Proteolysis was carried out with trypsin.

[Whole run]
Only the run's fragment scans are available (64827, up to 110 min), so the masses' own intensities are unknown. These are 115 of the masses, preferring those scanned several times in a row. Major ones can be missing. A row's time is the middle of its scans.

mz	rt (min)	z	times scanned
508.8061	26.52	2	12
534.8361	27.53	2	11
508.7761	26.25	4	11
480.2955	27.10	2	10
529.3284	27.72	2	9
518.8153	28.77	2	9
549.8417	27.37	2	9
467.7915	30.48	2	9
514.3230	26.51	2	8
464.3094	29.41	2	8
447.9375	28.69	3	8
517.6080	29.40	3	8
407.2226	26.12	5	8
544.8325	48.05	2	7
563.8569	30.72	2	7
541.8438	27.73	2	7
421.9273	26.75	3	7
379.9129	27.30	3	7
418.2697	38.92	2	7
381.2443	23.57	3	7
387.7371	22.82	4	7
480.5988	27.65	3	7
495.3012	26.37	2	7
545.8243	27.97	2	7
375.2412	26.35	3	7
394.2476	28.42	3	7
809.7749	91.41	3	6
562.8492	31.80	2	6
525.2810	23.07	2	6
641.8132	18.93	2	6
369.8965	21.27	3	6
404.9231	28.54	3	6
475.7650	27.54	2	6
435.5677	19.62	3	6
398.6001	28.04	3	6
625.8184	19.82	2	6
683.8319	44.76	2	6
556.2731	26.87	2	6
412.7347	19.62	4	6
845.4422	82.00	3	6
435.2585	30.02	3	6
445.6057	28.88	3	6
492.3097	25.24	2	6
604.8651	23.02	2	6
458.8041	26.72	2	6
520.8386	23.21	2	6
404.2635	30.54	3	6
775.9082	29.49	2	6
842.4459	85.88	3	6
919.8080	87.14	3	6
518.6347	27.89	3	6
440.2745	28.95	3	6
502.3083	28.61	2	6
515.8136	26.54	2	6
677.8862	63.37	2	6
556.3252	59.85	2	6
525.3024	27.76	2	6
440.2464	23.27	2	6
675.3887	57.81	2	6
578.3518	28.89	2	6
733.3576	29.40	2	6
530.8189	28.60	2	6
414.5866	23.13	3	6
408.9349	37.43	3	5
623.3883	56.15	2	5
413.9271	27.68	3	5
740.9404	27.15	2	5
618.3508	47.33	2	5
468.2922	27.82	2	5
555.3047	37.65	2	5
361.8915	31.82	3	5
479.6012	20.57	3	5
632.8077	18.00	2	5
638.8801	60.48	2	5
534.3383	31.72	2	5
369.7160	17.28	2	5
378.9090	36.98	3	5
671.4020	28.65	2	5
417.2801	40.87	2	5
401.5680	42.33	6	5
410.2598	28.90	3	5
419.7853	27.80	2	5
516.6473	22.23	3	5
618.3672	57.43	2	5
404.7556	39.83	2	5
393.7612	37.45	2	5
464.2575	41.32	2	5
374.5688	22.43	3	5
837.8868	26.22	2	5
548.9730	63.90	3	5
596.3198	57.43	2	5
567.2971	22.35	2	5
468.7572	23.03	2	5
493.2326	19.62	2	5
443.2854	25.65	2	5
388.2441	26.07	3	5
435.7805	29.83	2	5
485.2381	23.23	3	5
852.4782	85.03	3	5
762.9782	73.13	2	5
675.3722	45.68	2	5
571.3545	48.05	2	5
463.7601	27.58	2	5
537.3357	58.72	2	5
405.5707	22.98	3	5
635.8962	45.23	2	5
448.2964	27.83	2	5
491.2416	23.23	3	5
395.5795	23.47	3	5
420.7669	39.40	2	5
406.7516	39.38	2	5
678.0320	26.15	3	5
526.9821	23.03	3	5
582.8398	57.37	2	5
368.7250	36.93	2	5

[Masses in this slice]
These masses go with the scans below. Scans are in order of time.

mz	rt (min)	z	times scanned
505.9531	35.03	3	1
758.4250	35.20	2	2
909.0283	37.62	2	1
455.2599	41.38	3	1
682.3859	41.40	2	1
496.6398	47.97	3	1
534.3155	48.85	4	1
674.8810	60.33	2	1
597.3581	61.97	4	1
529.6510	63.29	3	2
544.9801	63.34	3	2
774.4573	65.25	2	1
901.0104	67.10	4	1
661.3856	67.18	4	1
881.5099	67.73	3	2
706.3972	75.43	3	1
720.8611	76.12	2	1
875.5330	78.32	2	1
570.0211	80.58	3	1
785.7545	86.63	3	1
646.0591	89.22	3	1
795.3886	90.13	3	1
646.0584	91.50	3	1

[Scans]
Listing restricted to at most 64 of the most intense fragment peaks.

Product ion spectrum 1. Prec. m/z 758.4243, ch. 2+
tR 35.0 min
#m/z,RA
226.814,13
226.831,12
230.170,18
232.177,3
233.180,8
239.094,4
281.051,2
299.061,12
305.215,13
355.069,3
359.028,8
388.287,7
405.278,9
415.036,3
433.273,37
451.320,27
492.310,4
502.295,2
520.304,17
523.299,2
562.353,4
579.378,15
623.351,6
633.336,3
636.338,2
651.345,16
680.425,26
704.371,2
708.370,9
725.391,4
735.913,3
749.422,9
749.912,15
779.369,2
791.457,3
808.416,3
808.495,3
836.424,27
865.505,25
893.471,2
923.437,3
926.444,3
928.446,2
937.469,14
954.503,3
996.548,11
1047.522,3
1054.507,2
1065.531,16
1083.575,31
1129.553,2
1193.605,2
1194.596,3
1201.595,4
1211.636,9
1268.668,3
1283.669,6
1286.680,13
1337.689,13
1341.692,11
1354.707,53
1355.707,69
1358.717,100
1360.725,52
Identified fragments: 451.320 is y(1) +K(tmtpro), 579.378 is y(2) +Q, 680.425 is y(3) +T, 865.505 is y(5) +GQ, 996.548 is y(6) +M, 1083.575 is y(7) +S, 433.273 is b(1) +(tmtpro)-Q, 520.304 is b(2) +S, 651.345 is b(3) +M, 708.370 is b(4) +G, 836.424 is b(5) +Q, 937.469 is b(6) +T, 1065.531 is b(7) +Q, 562.353 is y(2)-NH3, 791.457 is y(4)-NH3, 502.295 is b(2)-H2O, 633.336 is b(3)-H2O, 1047.522 is b(7)-H2O, 405.278 is a(1), 492.310 is a(2), 623.351 is a(3), 749.422 is precursor-H2O++, 749.912 is precursor-NH3++, 305.215 is intact tag
Ranking:
1. (tmtpro)-QSMGQTQK(tmtpro) (confidence 99%)

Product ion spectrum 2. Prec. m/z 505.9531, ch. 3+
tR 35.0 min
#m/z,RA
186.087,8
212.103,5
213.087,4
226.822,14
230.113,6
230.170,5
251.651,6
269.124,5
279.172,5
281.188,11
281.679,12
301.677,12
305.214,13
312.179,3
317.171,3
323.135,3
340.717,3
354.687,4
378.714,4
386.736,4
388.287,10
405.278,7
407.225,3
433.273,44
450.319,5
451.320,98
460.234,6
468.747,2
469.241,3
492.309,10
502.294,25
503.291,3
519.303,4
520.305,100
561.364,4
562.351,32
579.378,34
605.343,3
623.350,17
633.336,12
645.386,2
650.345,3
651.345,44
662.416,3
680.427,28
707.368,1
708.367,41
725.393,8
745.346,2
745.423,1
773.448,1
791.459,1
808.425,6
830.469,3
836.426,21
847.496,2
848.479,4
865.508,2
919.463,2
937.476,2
Same neutral mass as scan 1, in a different charge state and at about the same time. Shared peaks include that scan's b(3), b(4), b(5), b(6), y(1), y(2), y(3) and y(5).
Identified fragments: 451.320 is y(1) +K(tmtpro), 579.378 is y(2) +Q, 680.427 is y(3) +T, 340.717 is y(3)++, 865.508 is y(5) +GQ, 433.273 is b(1) +(tmtpro)-Q, 520.305 is b(2) +S, 651.345 is b(3) +M, 708.367 is b(4) +G, 836.426 is b(5) +Q, 937.476 is b(6) +T, 561.364 is y(2)-H2O, 562.351 is y(2)-NH3, 281.679 is y(2)-NH3++, 662.416 is y(3)-H2O, 791.459 is y(4)-NH3, 847.496 is y(5)-H2O, 848.479 is y(5)-NH3, 502.294 is b(2)-H2O, 633.336 is b(3)-H2O, 919.463 is b(6)-H2O, 405.278 is a(1), 492.309 is a(2), 623.350 is a(3), 808.425 is a(5), 186.087 is internal-GQ, 212.103 is internal-QT-H2O, 230.113 is internal-QT, 305.214 is intact tag
Ranking:
1. (tmtpro)-QSMGQTQK(tmtpro) (confidence 99%)

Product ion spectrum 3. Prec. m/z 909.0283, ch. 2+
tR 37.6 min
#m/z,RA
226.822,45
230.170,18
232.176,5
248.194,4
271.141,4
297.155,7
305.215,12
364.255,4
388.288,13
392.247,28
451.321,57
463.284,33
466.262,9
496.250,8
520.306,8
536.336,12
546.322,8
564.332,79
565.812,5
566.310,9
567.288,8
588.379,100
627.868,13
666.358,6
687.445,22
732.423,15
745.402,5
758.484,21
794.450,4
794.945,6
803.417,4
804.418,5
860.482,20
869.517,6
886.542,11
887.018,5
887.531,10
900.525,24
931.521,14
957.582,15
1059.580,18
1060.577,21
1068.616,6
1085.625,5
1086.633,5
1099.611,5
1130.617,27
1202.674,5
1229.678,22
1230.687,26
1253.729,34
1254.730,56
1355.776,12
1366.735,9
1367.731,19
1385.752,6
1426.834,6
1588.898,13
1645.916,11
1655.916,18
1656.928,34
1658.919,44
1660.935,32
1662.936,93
Identified fragments: 451.321 is y(1) +K(tmtpro), 588.379 is y(2) +H, 687.445 is y(3) +V, 758.484 is y(4) +A, 886.542 is y(5) +Q, 957.582 is y(6) +A, 1085.625 is y(7) +Q, 1253.729 is y(9) +PA, 392.247 is b(1) +(tmtpro)-S, 463.284 is b(2) +A, 564.332 is b(3) +T, 732.423 is b(5) +PA, 860.482 is b(6) +Q, 931.521 is b(7) +A, 1059.580 is b(8) +Q, 1130.617 is b(9) +A, 1229.678 is b(10) +V, 1366.735 is b(11) +H, 869.517 is y(5)-NH3, 1068.616 is y(7)-NH3, 546.322 is b(3)-H2O, 364.255 is a(1), 536.336 is a(3), 900.525 is precursor-NH3++, 271.141 is internal-AQA, 297.155 is internal-PAQ, 496.250 is internal-PAQAQ, 567.288 is internal-PAQAQA, 305.215 is intact tag, 1060.577 is b(8) isotope, 1086.633 is y(7) isotope, 1230.687 is b(10) isotope
Ranking:
1. (tmtpro)-SATPAQAQAVHK(tmtpro) (confidence 99%)

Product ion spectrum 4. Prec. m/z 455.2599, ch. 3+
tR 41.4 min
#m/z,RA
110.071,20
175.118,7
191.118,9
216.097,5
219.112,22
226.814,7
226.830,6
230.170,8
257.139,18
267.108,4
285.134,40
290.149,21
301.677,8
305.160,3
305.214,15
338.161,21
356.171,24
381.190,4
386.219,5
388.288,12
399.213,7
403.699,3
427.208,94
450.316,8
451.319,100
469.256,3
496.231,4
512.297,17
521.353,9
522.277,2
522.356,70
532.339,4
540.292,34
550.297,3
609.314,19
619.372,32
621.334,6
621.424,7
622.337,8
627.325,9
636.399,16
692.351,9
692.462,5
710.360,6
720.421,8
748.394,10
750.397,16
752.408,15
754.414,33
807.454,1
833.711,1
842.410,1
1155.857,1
Identified fragments: 451.319 is y(1) +K(tmtpro), 522.356 is y(2) +A, 636.399 is y(3) +N, 285.134 is b(2) +HF, 356.171 is b(3) +A, 427.208 is b(4) +A, 540.292 is b(5) +L, 627.325 is b(6) +S, 842.410 is b(8) +TN, 619.372 is y(3)-NH3, 720.421 is y(4)-NH3, 807.454 is y(5)-NH3, 338.161 is b(3)-H2O, 522.277 is b(5)-H2O, 609.314 is b(6)-H2O, 305.160 is b(6)-H2O++, 710.360 is b(7)-H2O, 257.139 is a(2), 399.213 is a(4), 512.297 is a(5), 191.118 is internal-FA-CO, 216.097 is internal-TN, 219.112 is internal-FA, 290.149 is internal-FAA, 110.071 is immonium H, 305.214 is intact tag
Ranking:
1. HFAALSTNAK(tmtpro) (confidence 99%)

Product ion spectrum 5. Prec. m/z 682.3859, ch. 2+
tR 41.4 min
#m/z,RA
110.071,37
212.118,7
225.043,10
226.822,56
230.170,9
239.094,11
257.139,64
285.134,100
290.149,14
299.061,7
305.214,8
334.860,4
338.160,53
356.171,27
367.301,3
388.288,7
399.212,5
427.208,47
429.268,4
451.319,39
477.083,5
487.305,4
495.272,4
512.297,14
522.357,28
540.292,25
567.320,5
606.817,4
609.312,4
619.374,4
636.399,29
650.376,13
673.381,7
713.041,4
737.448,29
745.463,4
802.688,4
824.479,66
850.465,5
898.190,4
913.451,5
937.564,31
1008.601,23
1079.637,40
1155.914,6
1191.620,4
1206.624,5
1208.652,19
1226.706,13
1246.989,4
Same neutral mass as scan 4, in a different charge state and at about the same time. Shared peaks include that scan's b(2), b(3), b(4), b(5), y(1), y(2) and y(3).
Identified fragments: 451.319 is y(1) +K(tmtpro), 522.357 is y(2) +A, 636.399 is y(3) +N, 737.448 is y(4) +T, 824.479 is y(5) +S, 937.564 is y(6) +L, 1008.601 is y(7) +A, 1079.637 is y(8) +A, 1226.706 is y(9) +F, 285.134 is b(2) +HF, 356.171 is b(3) +A, 427.208 is b(4) +A, 540.292 is b(5) +L, 913.451 is b(9), 619.374 is y(3)-NH3, 338.160 is b(3)-H2O, 609.312 is b(6)-H2O, 257.139 is a(2), 399.212 is a(4), 512.297 is a(5), 673.381 is precursor-H2O++, 290.149 is internal-FAA, 110.071 is immonium H, 305.214 is intact tag
Ranking:
1. HFAALSTNAK(tmtpro) (confidence 99%)

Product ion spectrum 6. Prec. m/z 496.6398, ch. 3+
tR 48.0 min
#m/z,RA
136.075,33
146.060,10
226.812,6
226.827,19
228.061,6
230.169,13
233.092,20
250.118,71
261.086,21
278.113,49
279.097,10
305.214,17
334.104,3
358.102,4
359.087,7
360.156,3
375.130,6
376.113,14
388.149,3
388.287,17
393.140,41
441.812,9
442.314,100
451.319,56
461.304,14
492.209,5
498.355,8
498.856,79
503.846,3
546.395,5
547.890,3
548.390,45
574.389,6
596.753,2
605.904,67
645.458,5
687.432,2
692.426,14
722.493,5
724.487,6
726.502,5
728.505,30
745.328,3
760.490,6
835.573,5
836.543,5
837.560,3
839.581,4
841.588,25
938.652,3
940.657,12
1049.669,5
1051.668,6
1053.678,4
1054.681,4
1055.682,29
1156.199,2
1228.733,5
Identified fragments: 451.319 is y(1) +K(tmtpro), 442.314 is y(2)++ +K(tmtpro), 498.856 is y(3)++ +I, 548.390 is y(4)++ +V, 605.904 is y(5)++ +D, 687.432 is y(6)++ +Y, 278.113 is b(2) +NY, 393.140 is b(3) +D, 492.209 is b(4) +V, 261.086 is b(2)-NH3, 375.130 is b(3)-H2O, 376.113 is b(3)-NH3, 250.118 is a(2), 279.097 is internal-YD, 546.395 is internal-IK(tmtpro), 645.458 is internal-VIK(tmtpro), 760.490 is internal-DVIK(tmtpro), 136.075 is immonium Y, 305.214 is intact tag
Ranking:
1. NYDVIK(tmtpro)K(tmtpro) (confidence 99%)

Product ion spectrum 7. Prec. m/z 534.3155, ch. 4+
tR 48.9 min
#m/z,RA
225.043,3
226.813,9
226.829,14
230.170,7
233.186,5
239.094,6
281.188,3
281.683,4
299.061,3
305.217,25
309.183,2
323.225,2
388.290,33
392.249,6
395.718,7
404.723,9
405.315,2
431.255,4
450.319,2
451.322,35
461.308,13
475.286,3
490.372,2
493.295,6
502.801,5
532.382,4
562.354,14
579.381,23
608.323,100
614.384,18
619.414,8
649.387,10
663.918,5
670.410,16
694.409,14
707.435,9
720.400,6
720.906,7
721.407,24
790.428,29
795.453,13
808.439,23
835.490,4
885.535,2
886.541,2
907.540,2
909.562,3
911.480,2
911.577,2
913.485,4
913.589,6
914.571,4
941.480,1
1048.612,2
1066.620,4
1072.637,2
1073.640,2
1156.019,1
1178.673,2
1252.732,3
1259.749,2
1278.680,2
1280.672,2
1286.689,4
Identified fragments: 451.322 is y(1) +K(tmtpro), 579.381 is y(2) +Q, 694.409 is y(3) +D, 795.453 is y(4) +T, 614.384 is y(5)++ +K(tmtpro), 663.918 is y(6)++ +V, 707.435 is y(7)++ +S, 392.249 is b(1) +(tmtpro)-S, 493.295 is b(2) +T, 608.323 is b(3) +D, 721.407 is b(4) +I, 808.439 is b(5) +S, 670.410 is b(7)++ +VK(tmtpro), 562.354 is y(2)-NH3, 281.683 is y(2)-NH3++, 475.286 is b(2)-H2O, 790.428 is b(5)-H2O, 532.382 is internal-VK(tmtpro), 619.414 is internal-SVK(tmtpro), 649.387 is internal-K(tmtpro)TD, 305.217 is intact tag
Ranking:
1. (tmtpro)-STDISVK(tmtpro)TDQK(tmtpro) (confidence 90%)

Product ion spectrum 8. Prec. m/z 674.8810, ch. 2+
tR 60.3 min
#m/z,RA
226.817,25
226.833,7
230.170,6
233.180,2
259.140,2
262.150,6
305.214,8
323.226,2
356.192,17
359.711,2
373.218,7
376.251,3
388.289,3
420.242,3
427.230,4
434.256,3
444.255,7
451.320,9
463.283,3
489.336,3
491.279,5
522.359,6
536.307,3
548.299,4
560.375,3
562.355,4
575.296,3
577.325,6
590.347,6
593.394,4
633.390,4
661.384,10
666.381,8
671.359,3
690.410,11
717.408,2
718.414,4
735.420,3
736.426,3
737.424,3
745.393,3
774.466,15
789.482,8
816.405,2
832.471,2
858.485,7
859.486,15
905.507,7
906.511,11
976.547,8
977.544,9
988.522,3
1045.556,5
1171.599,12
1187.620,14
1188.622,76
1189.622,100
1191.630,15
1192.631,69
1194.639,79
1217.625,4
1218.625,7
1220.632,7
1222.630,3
Identified fragments: 373.218 is y(3) +PTR, 444.255 is y(4) +A, 575.296 is y(5) +M, 858.485 is y(8) +GLL, 491.279 is b(2) +(tmtpro)-GE, 548.299 is b(3) +G, 661.384 is b(4) +L, 774.466 is b(5) +L, 905.507 is b(6) +M, 976.547 is b(7) +A, 259.140 is y(2)-NH3, 356.192 is y(3)-NH3, 427.230 is y(4)-NH3, 671.359 is y(6)-NH3, 463.283 is a(2), 633.390 is a(4), 305.214 is intact tag, 977.544 is b(7) isotope
Ranking:
1. (tmtpro)-GEGLLMAPTR (confidence 99%)

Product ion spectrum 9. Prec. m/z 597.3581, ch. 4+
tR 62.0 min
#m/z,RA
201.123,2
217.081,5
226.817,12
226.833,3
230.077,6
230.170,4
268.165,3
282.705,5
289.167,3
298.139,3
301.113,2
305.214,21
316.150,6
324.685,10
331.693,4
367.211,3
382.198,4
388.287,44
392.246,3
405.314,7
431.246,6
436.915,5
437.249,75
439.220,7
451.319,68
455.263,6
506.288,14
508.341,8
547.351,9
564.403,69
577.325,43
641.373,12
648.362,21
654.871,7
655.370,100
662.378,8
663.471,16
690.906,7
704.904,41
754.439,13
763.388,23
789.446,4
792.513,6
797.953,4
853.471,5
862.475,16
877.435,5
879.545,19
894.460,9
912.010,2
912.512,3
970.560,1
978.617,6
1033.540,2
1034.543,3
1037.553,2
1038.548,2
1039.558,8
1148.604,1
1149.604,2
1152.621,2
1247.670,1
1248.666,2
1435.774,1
Identified fragments: 451.319 is y(1) +K(tmtpro), 564.403 is y(2) +I, 282.705 is y(2)++, 663.471 is y(3) +V, 792.513 is y(4) +E, 879.545 is y(5) +S, 978.617 is y(6) +V, 392.246 is b(1) +(tmtpro)-S, 506.288 is b(3) +GG, 577.325 is b(4) +A, 648.362 is b(5) +A, 763.388 is b(6) +D, 877.435 is b(7) +N, 655.370 is b(8)++ +K(tmtpro), 704.904 is b(9)++ +V, 754.439 is b(10)++ +V, 797.953 is b(11)++ +S, 862.475 is b(12)++ +E, 912.010 is b(13)++ +V, 789.446 is b(11)-NH3++, 853.471 is b(12)-H2O++, 217.081 is internal-SE, 230.077 is internal-DN, 298.139 is internal-VSE-H2O, 301.113 is internal-ADN, 316.150 is internal-VSE, 547.351 is internal-NK(tmtpro), 662.378 is internal-DNK(tmtpro), 305.214 is intact tag, 912.512 is b(13)++ isotope
Ranking:
1. (tmtpro)-SGGAADNK(tmtpro)VVSEVIK(tmtpro) (confidence 99%)

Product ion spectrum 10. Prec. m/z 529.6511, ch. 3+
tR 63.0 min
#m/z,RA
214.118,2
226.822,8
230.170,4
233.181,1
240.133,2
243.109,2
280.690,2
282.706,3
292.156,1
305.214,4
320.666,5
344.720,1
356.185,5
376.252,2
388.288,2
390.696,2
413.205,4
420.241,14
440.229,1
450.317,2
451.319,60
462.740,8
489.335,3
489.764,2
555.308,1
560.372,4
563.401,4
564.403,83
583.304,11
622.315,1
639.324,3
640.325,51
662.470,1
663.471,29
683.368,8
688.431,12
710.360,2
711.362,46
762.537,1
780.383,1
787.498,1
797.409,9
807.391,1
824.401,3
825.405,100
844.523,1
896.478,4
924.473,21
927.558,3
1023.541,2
Identified fragments: 451.319 is y(1) +K(tmtpro), 564.403 is y(2) +L, 282.706 is y(2)++, 663.471 is y(3) +V, 762.537 is y(4) +V, 420.241 is b(1) +(tmtpro)-D, 583.304 is b(2) +Y, 640.325 is b(3) +G, 711.362 is b(4) +A, 825.405 is b(5) +N, 924.473 is b(6) +V, 1023.541 is b(7) +V, 622.315 is b(3)-H2O, 807.391 is b(5)-H2O, 555.308 is a(2), 683.368 is a(4), 797.409 is a(5), 896.478 is a(6), 214.118 is internal-NV, 243.109 is internal-GAN, 305.214 is intact tag
Ranking:
1. (tmtpro)-DYGANVVLK(tmtpro) (confidence 99%)

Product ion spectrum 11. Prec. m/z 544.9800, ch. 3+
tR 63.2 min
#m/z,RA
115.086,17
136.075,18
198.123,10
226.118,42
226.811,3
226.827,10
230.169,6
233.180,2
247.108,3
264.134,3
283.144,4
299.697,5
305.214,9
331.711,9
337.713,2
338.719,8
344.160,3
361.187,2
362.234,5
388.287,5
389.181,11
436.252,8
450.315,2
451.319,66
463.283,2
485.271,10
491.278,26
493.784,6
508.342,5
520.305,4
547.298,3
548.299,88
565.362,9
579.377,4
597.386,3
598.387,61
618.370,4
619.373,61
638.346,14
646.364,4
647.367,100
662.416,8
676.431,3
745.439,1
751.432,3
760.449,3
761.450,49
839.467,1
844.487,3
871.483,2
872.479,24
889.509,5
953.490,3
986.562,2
Identified fragments: 451.319 is y(1) +K(tmtpro), 598.387 is y(2) +F, 299.697 is y(2)++, 761.450 is y(3) +Y, 889.509 is y(4) +Q, 986.562 is y(5) +P, 493.784 is y(5)++, 362.234 is b(1) +(tmtpro)-G, 491.278 is b(2) +E, 548.299 is b(3) +G, 647.367 is b(4) +V, 872.479 is b(6) +PQ, 485.271 is y(5)-NH3++, 463.283 is a(2), 520.305 is a(3), 619.373 is a(4), 844.487 is a(6), 198.123 is internal-PQ-CO, 226.118 is internal-PQ, 389.181 is internal-PQY, 136.075 is immonium Y, 305.214 is intact tag
Ranking:
1. (tmtpro)-GEGVPQYFK(tmtpro) (confidence 99%)

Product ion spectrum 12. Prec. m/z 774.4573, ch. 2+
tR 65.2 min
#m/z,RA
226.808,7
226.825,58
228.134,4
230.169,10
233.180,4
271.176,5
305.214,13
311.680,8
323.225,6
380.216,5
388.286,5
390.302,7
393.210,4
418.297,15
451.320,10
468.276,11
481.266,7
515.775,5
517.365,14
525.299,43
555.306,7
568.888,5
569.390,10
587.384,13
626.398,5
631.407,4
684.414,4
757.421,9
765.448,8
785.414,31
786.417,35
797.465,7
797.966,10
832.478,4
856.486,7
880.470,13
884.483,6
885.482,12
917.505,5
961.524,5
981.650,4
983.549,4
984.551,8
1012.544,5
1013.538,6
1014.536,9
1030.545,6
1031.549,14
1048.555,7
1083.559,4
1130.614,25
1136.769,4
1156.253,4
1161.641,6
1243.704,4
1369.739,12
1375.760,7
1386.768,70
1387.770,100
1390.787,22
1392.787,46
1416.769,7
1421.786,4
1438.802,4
Identified fragments: 587.384 is y(5), 917.505 is y(8) +SNE, 1031.549 is y(9) +N, 1130.614 is y(10) +V, 418.297 is b(1) +(tmtpro)-L, 517.365 is b(2) +V, 631.407 is b(3) +N, 832.478 is b(5) +SN, 961.524 is b(6) +E, 1048.555 is b(7) +S, 1161.641 is b(8) +I, 271.176 is y(2)-NH3, 1013.538 is y(9)-H2O, 1030.545 is b(7)-H2O, 390.302 is a(1), 765.448 is precursor-H2O++, 305.214 is intact tag
Ranking:
1. (tmtpro)-LVNSNESIVLR (confidence 99%)
Probable second peptide in the scan: (tmtpro)-YGPYVQLGDVTPEDDK(tmtpro)PK(tmtpro)R [z=4] - 525.299 is b(2), 785.414 is b(4), 884.483 is b(5), 1012.544 is b(6), 1136.769 is y(4)

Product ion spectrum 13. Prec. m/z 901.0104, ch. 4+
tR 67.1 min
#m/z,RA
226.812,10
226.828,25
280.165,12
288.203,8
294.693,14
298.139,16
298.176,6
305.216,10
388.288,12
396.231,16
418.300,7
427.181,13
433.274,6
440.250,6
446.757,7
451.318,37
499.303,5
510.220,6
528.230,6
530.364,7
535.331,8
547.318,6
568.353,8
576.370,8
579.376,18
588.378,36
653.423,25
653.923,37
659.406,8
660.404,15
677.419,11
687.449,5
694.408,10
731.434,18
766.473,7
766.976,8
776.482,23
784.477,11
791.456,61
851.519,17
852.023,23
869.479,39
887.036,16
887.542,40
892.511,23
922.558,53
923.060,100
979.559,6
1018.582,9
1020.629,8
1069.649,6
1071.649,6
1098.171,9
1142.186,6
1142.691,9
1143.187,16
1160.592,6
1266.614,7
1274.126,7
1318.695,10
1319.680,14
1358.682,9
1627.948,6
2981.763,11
Identified fragments: 451.318 is y(1) +K(tmtpro), 579.376 is y(2) +Q, 694.408 is y(3) +D, 791.456 is y(4) +P, 396.231 is y(4)++, 892.511 is y(5) +T, 446.757 is y(5)++, 1318.695 is y(9), 576.370 is b(3) +(tmtpro)-TAV, 677.419 is b(4) +T, 776.482 is b(5) +V, 653.423 is b(7)++ +PK(tmtpro), 766.473 is b(9)++ +PE, 851.519 is b(11)++ +AV, 887.036 is b(12)++ +A, 922.558 is b(13)++ +A, 1020.629 is b(15)++ +PV, 1142.186 is b(18)++ +TAA, 659.406 is b(4)-H2O, 1098.171 is b(17)-NH3++, 280.165 is internal-TVP-H2O, 298.139 is internal-PEA, 298.176 is internal-TVP, 427.181 is internal-PAEE, 440.250 is internal-PVTAA, 528.230 is internal-PAEET, 305.216 is intact tag, 653.923 is b(7)++ isotope, 766.976 is b(9)++ isotope, 852.023 is b(11)++ isotope, 923.060 is b(13)++ isotope, 1142.691 is b(18)++ isotope, 1143.187 is b(18)++ 2nd isotope
Ranking:
1. (tmtpro)-TAVTVPK(tmtpro)PEAVAAPVTAAPAEETPDQK(tmtpro) (confidence 99%)

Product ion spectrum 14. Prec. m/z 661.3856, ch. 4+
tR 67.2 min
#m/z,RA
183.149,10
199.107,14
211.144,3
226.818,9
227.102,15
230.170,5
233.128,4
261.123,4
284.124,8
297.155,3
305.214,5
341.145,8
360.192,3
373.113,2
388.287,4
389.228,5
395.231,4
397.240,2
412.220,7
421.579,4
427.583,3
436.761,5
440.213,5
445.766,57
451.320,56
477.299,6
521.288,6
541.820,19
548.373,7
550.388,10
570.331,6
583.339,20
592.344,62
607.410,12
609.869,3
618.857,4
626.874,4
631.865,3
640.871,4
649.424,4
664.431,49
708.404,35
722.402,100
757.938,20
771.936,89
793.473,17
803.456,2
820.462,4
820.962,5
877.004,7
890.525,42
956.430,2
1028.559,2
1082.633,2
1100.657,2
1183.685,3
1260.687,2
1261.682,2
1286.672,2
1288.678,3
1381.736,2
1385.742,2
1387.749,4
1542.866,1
Identified fragments: 451.320 is y(1) +K(tmtpro), 550.388 is y(2) +V, 607.410 is y(3) +G, 664.431 is y(4) +G, 793.473 is y(5) +E, 397.240 is y(5)++, 890.525 is y(6) +P, 445.766 is y(6)++, 1100.657 is y(8) +PI, 521.288 is b(2) +(tmtpro)-TD, 477.299 is b(3)++ +K(tmtpro), 1082.633 is b(4) +E, 541.820 is b(4)++, 1183.685 is b(5) +T, 592.344 is b(5)++, 640.871 is b(6)++ +P, 722.402 is b(7)++ +Y, 1542.866 is b(8) +V, 771.936 is b(8)++, 820.462 is b(9)++ +P, 877.004 is b(10)++ +I, 436.761 is y(6)-H2O++, 583.339 is b(5)-H2O++, 631.865 is b(6)-H2O++, 183.149 is internal-PI-CO, 199.107 is internal-TP, 211.144 is internal-PI, 227.102 is internal-PE, 233.128 is internal-PY-CO, 261.123 is internal-PY, 284.124 is internal-PEG, 341.145 is internal-PEGG, 360.192 is internal-PYV, 440.213 is internal-PEGGV, 570.331 is internal-PYVPI, 305.214 is intact tag, 820.962 is b(9)++ isotope
Ranking:
1. (tmtpro)-TDK(tmtpro)ETPYVPIPEGGVK(tmtpro) (confidence 99%)

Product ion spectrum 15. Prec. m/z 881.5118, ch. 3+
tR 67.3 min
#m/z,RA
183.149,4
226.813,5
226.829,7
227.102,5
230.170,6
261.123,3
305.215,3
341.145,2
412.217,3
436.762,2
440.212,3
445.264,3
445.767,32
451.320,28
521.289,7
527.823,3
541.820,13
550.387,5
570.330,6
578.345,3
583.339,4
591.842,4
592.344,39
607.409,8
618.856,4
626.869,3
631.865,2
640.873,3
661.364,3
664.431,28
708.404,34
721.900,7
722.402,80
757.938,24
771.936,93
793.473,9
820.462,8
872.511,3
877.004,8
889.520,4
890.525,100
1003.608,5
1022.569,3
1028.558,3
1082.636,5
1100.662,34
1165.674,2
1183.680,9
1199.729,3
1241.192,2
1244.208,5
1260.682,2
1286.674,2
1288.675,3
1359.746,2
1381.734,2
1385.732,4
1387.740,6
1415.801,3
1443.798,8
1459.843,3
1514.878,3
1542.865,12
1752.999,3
The same neutral mass as scan 14, at another charge and at about the same time. The peaks in common include scan 14's y(1), y(2), y(3), y(4), y(5), y(6), y(6)++ and y(8).
Identified fragments: 451.320 is y(1) +K(tmtpro), 550.387 is y(2) +V, 607.409 is y(3) +G, 664.431 is y(4) +G, 793.473 is y(5) +E, 890.525 is y(6) +P, 445.767 is y(6)++, 1003.608 is y(7) +I, 1100.662 is y(8) +P, 1199.729 is y(9) +V, 1459.843 is y(11) +PY, 521.289 is b(2) +(tmtpro)-TD, 1082.636 is b(4) +K(tmtpro)E, 541.820 is b(4)++, 1183.680 is b(5) +T, 592.344 is b(5)++, 640.873 is b(6)++ +P, 1443.798 is b(7) +Y, 722.402 is b(7)++, 1542.865 is b(8) +V, 771.936 is b(8)++, 820.462 is b(9)++ +P, 1752.999 is b(10) +I, 877.004 is b(10)++, 872.511 is y(6)-H2O, 436.762 is y(6)-H2O++, 1165.674 is b(5)-H2O, 583.339 is b(5)-H2O++, 631.865 is b(6)-H2O++, 1415.801 is a(7), 1514.878 is a(8), 227.102 is internal-PE, 261.123 is internal-PY, 341.145 is internal-PEGG, 440.212 is internal-PEGGV, 570.330 is internal-PYVPI, 305.215 is intact tag
Ranking:
1. (tmtpro)-TDK(tmtpro)ETPYVPIPEGGVK(tmtpro) (confidence 99%)

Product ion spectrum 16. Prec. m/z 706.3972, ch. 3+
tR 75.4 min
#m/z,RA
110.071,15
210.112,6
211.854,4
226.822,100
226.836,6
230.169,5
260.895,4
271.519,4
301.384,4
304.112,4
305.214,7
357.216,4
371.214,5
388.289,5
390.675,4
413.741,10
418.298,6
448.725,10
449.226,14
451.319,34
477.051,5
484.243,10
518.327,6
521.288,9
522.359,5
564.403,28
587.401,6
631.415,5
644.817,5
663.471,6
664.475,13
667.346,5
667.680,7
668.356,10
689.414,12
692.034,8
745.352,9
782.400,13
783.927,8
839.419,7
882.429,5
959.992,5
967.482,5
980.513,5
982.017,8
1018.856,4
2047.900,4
Identified fragments: 451.319 is y(1) +K(tmtpro), 564.403 is y(2) +L, 663.471 is y(3) +V, 521.288 is b(2) +(tmtpro)-TD, 668.356 is b(3) +F, 782.400 is b(4) +N, 967.482 is b(6) +NA, 304.112 is internal-STD, 305.214 is intact tag
Ranking:
1. (tmtpro)-TDFNNASTDLAVLK(tmtpro) (confidence 99%)

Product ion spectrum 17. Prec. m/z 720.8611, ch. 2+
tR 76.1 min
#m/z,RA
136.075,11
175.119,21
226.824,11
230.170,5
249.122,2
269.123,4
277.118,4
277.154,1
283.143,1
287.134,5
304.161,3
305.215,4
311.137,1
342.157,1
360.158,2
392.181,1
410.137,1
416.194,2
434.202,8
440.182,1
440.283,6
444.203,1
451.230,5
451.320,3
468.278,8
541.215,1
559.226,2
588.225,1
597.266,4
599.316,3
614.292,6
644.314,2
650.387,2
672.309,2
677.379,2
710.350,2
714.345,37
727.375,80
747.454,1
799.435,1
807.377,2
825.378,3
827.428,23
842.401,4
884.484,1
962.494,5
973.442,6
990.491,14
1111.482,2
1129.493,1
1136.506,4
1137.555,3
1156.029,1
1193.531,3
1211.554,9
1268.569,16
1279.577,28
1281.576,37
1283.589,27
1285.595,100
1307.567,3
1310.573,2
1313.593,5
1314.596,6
Identified fragments: 175.119 is y(1) +R, 304.161 is y(2) +E, 451.230 is y(3) +F, 614.292 is y(4) +Y, 727.375 is y(5) +L, 842.401 is y(6) +D, 973.442 is y(7) +M, 468.278 is b(1) +(tmtpro)-Y, 599.316 is b(2) +M, 714.345 is b(3) +D, 827.428 is b(4) +L, 990.491 is b(5) +Y, 1137.555 is b(6) +F, 287.134 is y(2)-NH3, 434.202 is y(3)-NH3, 597.266 is y(4)-NH3, 710.350 is y(5)-NH3, 825.378 is y(6)-NH3, 440.283 is a(1), 799.435 is a(4), 962.494 is a(5), 249.122 is internal-FE-CO, 277.118 is internal-FE, 277.154 is internal-LY, 283.143 is internal-YF-CO, 311.137 is internal-YF, 360.158 is internal-MDL, 392.181 is internal-DLY, 440.182 is internal-YFE, 136.075 is immonium Y, 305.215 is intact tag
Ranking:
1. (tmtpro)-YMDLYFER (confidence 99%)

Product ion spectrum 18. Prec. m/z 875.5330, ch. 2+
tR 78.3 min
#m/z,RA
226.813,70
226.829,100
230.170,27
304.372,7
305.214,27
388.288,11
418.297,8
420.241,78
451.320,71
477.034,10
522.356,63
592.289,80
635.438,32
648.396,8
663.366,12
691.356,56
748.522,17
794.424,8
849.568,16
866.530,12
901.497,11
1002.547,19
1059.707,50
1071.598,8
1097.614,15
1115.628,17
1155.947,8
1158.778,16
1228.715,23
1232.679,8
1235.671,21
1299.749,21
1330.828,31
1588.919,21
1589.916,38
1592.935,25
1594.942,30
Identified fragments: 451.320 is y(1) +K(tmtpro), 522.356 is y(2) +A, 635.438 is y(3) +I, 748.522 is y(4) +I, 849.568 is y(5) +T, 1059.707 is y(7) +PL, 1158.778 is y(8) +V, 1330.828 is y(10) +GD, 420.241 is b(1) +(tmtpro)-N(deam), 592.289 is b(3) +GD, 691.356 is b(4) +V, 901.497 is b(6) +PL, 1002.547 is b(7) +T, 1115.628 is b(8) +I, 1228.715 is b(9) +I, 1299.749 is b(10) +A, 1097.614 is b(8)-H2O, 663.366 is a(4), 866.530 is precursor-H2O++, 305.214 is intact tag
Ranking:
1. (tmtpro)-N(deam)GDVPLTIIAK(tmtpro) (confidence 99%)

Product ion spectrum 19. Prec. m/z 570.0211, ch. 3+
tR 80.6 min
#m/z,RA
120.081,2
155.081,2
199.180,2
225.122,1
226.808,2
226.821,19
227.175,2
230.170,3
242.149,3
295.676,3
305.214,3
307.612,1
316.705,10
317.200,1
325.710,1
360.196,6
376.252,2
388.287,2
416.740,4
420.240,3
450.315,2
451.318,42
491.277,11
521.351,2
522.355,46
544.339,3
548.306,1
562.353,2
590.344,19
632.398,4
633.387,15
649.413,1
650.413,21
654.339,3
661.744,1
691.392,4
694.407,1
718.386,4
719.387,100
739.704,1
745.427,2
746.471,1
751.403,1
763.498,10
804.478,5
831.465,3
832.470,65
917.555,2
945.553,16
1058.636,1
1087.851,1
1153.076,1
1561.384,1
Identified fragments: 451.318 is y(1) +K(tmtpro), 522.355 is y(2) +A, 650.413 is y(3) +Q, 325.710 is y(3)++, 763.498 is y(4) +I, 420.240 is b(1) +(tmtpro)-D, 491.277 is b(2) +A, 590.344 is b(3) +V, 719.387 is b(4) +E, 832.470 is b(5) +I, 945.553 is b(6) +I, 1058.636 is b(7) +I, 632.398 is y(3)-H2O, 633.387 is y(3)-NH3, 317.200 is y(3)-NH3++, 746.471 is y(4)-NH3, 562.353 is a(3), 691.392 is a(4), 804.478 is a(5), 917.555 is a(6), 199.180 is internal-II-CO, 227.175 is internal-II, 242.149 is internal-IQ, 305.214 is intact tag
Ranking:
1. (tmtpro)-DAVEIIIQAK(tmtpro) (confidence 99%)

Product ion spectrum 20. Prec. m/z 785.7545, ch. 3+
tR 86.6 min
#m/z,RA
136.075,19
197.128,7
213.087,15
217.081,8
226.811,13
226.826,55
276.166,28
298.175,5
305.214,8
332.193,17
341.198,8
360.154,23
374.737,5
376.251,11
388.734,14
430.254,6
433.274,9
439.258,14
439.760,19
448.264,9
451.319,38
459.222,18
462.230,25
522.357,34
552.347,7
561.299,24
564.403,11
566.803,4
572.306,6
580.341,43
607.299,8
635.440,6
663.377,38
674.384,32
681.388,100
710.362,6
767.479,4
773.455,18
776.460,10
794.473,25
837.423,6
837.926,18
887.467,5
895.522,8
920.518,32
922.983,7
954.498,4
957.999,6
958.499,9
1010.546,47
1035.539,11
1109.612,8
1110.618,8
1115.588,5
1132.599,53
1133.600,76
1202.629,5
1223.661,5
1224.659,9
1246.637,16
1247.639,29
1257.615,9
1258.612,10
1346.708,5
Identified fragments: 276.166 is y(2) +TR, 462.230 is y(4) +GE, 561.299 is y(5) +V, 674.384 is y(6) +I, 773.455 is y(7) +V, 920.518 is y(8) +F, 1035.539 is y(9) +D, 1132.599 is y(10) +P, 566.803 is y(10)++, 1246.637 is y(11) +N, 376.251 is b(1) +(tmtpro)-A, 433.274 is b(2) +G, 580.341 is b(3) +F, 681.388 is b(4) +T, 794.473 is b(5) +I, 895.522 is b(6) +T, 1010.546 is b(7) +D, 1109.612 is b(8) +V, 1223.661 is b(9) +N, 663.377 is b(4)-H2O, 776.460 is b(5)-H2O, 552.347 is a(3), 213.087 is internal-PD, 217.081 is internal-TD, 360.154 is internal-PDF, 459.222 is internal-PDFV, 572.306 is internal-PDFVI, 305.214 is intact tag, 1110.618 is b(8) isotope
Ranking:
1. (tmtpro)-AGFTITDVNPDFVIVGETR (confidence 99%)

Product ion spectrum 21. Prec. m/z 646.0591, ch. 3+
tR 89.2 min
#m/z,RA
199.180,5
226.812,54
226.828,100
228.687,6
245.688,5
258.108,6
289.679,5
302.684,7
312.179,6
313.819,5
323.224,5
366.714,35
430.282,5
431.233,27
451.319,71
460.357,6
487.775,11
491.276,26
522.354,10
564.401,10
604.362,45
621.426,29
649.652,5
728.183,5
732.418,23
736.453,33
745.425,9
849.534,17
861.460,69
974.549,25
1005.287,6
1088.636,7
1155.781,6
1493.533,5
Identified fragments: 451.319 is y(1) +K(tmtpro), 564.401 is y(2) +I, 621.426 is y(3) +G, 736.453 is y(4) +D, 849.534 is y(5) +I, 491.276 is b(2) +(tmtpro)-N(deam)A, 604.362 is b(3) +L, 732.418 is b(4) +Q, 861.460 is b(5) +E, 974.549 is b(6) +L, 258.108 is internal-QE
Ranking:
1. (tmtpro)-N(deam)ALQELIIDGIK(tmtpro) (confidence 95%)

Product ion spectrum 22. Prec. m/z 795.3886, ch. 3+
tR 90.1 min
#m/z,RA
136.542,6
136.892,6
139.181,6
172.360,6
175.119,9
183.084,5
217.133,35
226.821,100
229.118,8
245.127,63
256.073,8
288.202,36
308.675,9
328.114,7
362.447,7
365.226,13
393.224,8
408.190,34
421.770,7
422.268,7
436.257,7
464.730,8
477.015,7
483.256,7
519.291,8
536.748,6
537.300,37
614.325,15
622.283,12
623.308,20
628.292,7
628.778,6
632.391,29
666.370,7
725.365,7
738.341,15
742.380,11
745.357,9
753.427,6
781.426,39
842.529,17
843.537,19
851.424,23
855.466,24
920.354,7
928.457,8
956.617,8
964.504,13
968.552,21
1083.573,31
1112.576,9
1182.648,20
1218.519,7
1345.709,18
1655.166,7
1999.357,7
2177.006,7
Identified fragments: 175.119 is y(1) +R, 393.224 is y(3) +FA, 623.308 is y(5) +TE, 738.341 is y(6) +D, 851.424 is y(7) +L, 964.504 is y(8) +L, 436.257 is b(1) +(tmtpro)-M, 537.300 is b(2) +T, 781.426 is b(4) +PF, 928.457 is b(5) +M(ox), 519.291 is b(2)-H2O, 753.427 is a(4)
Ranking:
1. (tmtpro)-MTPFM(ox)TEDFLLDTEFAR (confidence 99%)

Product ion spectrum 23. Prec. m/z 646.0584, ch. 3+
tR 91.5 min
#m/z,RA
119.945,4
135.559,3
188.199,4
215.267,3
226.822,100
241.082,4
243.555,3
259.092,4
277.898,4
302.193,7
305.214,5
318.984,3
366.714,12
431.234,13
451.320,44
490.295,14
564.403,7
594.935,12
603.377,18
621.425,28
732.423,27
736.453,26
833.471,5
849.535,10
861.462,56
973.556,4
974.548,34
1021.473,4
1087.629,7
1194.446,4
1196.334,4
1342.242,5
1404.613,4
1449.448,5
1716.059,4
The same precursor as scan 21, but 2 min later. A modification may sit on another residue here, which would move the fragments between the two sites. Shared peaks include scan 21's b(4), b(5), b(6), y(1), y(2), y(3), y(4) and y(5).
Identified fragments: 451.320 is y(1) +K(tmtpro), 564.403 is y(2) +I, 621.425 is y(3) +G, 736.453 is y(4) +D, 849.535 is y(5) +I, 490.295 is b(2) +(tmtpro)-NA, 603.377 is b(3) +L, 732.423 is b(4) +Q(deam), 861.462 is b(5) +E, 974.548 is b(6) +L, 1087.629 is b(7) +I, 833.471 is a(5), 241.082 is internal-Q(deam)E-H2O, 259.092 is internal-Q(deam)E, 305.214 is intact tag
Ranking:
1. (tmtpro)-NALQ(deam)ELIIDGIK(tmtpro) (confidence 99%)

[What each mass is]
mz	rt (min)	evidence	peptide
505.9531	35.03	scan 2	(tmtpro)-QSMGQTQK(tmtpro)
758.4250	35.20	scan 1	(tmtpro)-QSMGQTQK(tmtpro)
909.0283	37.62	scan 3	(tmtpro)-SATPAQAQAVHK(tmtpro)
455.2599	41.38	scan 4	HFAALSTNAK(tmtpro)
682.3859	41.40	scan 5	HFAALSTNAK(tmtpro)
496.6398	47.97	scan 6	NYDVIK(tmtpro)K(tmtpro)
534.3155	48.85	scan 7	(tmtpro)-STDISVK(tmtpro)TDQK(tmtpro)
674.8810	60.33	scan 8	(tmtpro)-GEGLLMAPTR
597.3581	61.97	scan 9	(tmtpro)-SGGAADNK(tmtpro)VVSEVIK(tmtpro)
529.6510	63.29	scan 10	(tmtpro)-DYGANVVLK(tmtpro)
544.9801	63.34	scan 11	(tmtpro)-GEGVPQYFK(tmtpro)
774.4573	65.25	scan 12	(tmtpro)-LVNSNESIVLR
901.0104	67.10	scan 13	(tmtpro)-TAVTVPK(tmtpro)PEAVAAPVTAAPAEETPDQK(tmtpro)
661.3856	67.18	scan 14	(tmtpro)-TDK(tmtpro)ETPYVPIPEGGVK(tmtpro)
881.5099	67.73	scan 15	(tmtpro)-TDK(tmtpro)ETPYVPIPEGGVK(tmtpro)
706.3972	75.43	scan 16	(tmtpro)-TDFNNASTDLAVLK(tmtpro)
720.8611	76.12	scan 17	(tmtpro)-YMDLYFER
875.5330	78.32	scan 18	(tmtpro)-N(deam)GDVPLTIIAK(tmtpro)
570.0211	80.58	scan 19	(tmtpro)-DAVEIIIQAK(tmtpro)
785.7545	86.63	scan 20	(tmtpro)-AGFTITDVNPDFVIVGETR
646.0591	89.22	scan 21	(tmtpro)-N(deam)ALQELIIDGIK(tmtpro)
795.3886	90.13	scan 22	(tmtpro)-MTPFM(ox)TEDFLLDTEFAR
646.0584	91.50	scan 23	(tmtpro)-NALQ(deam)ELIIDGIK(tmtpro)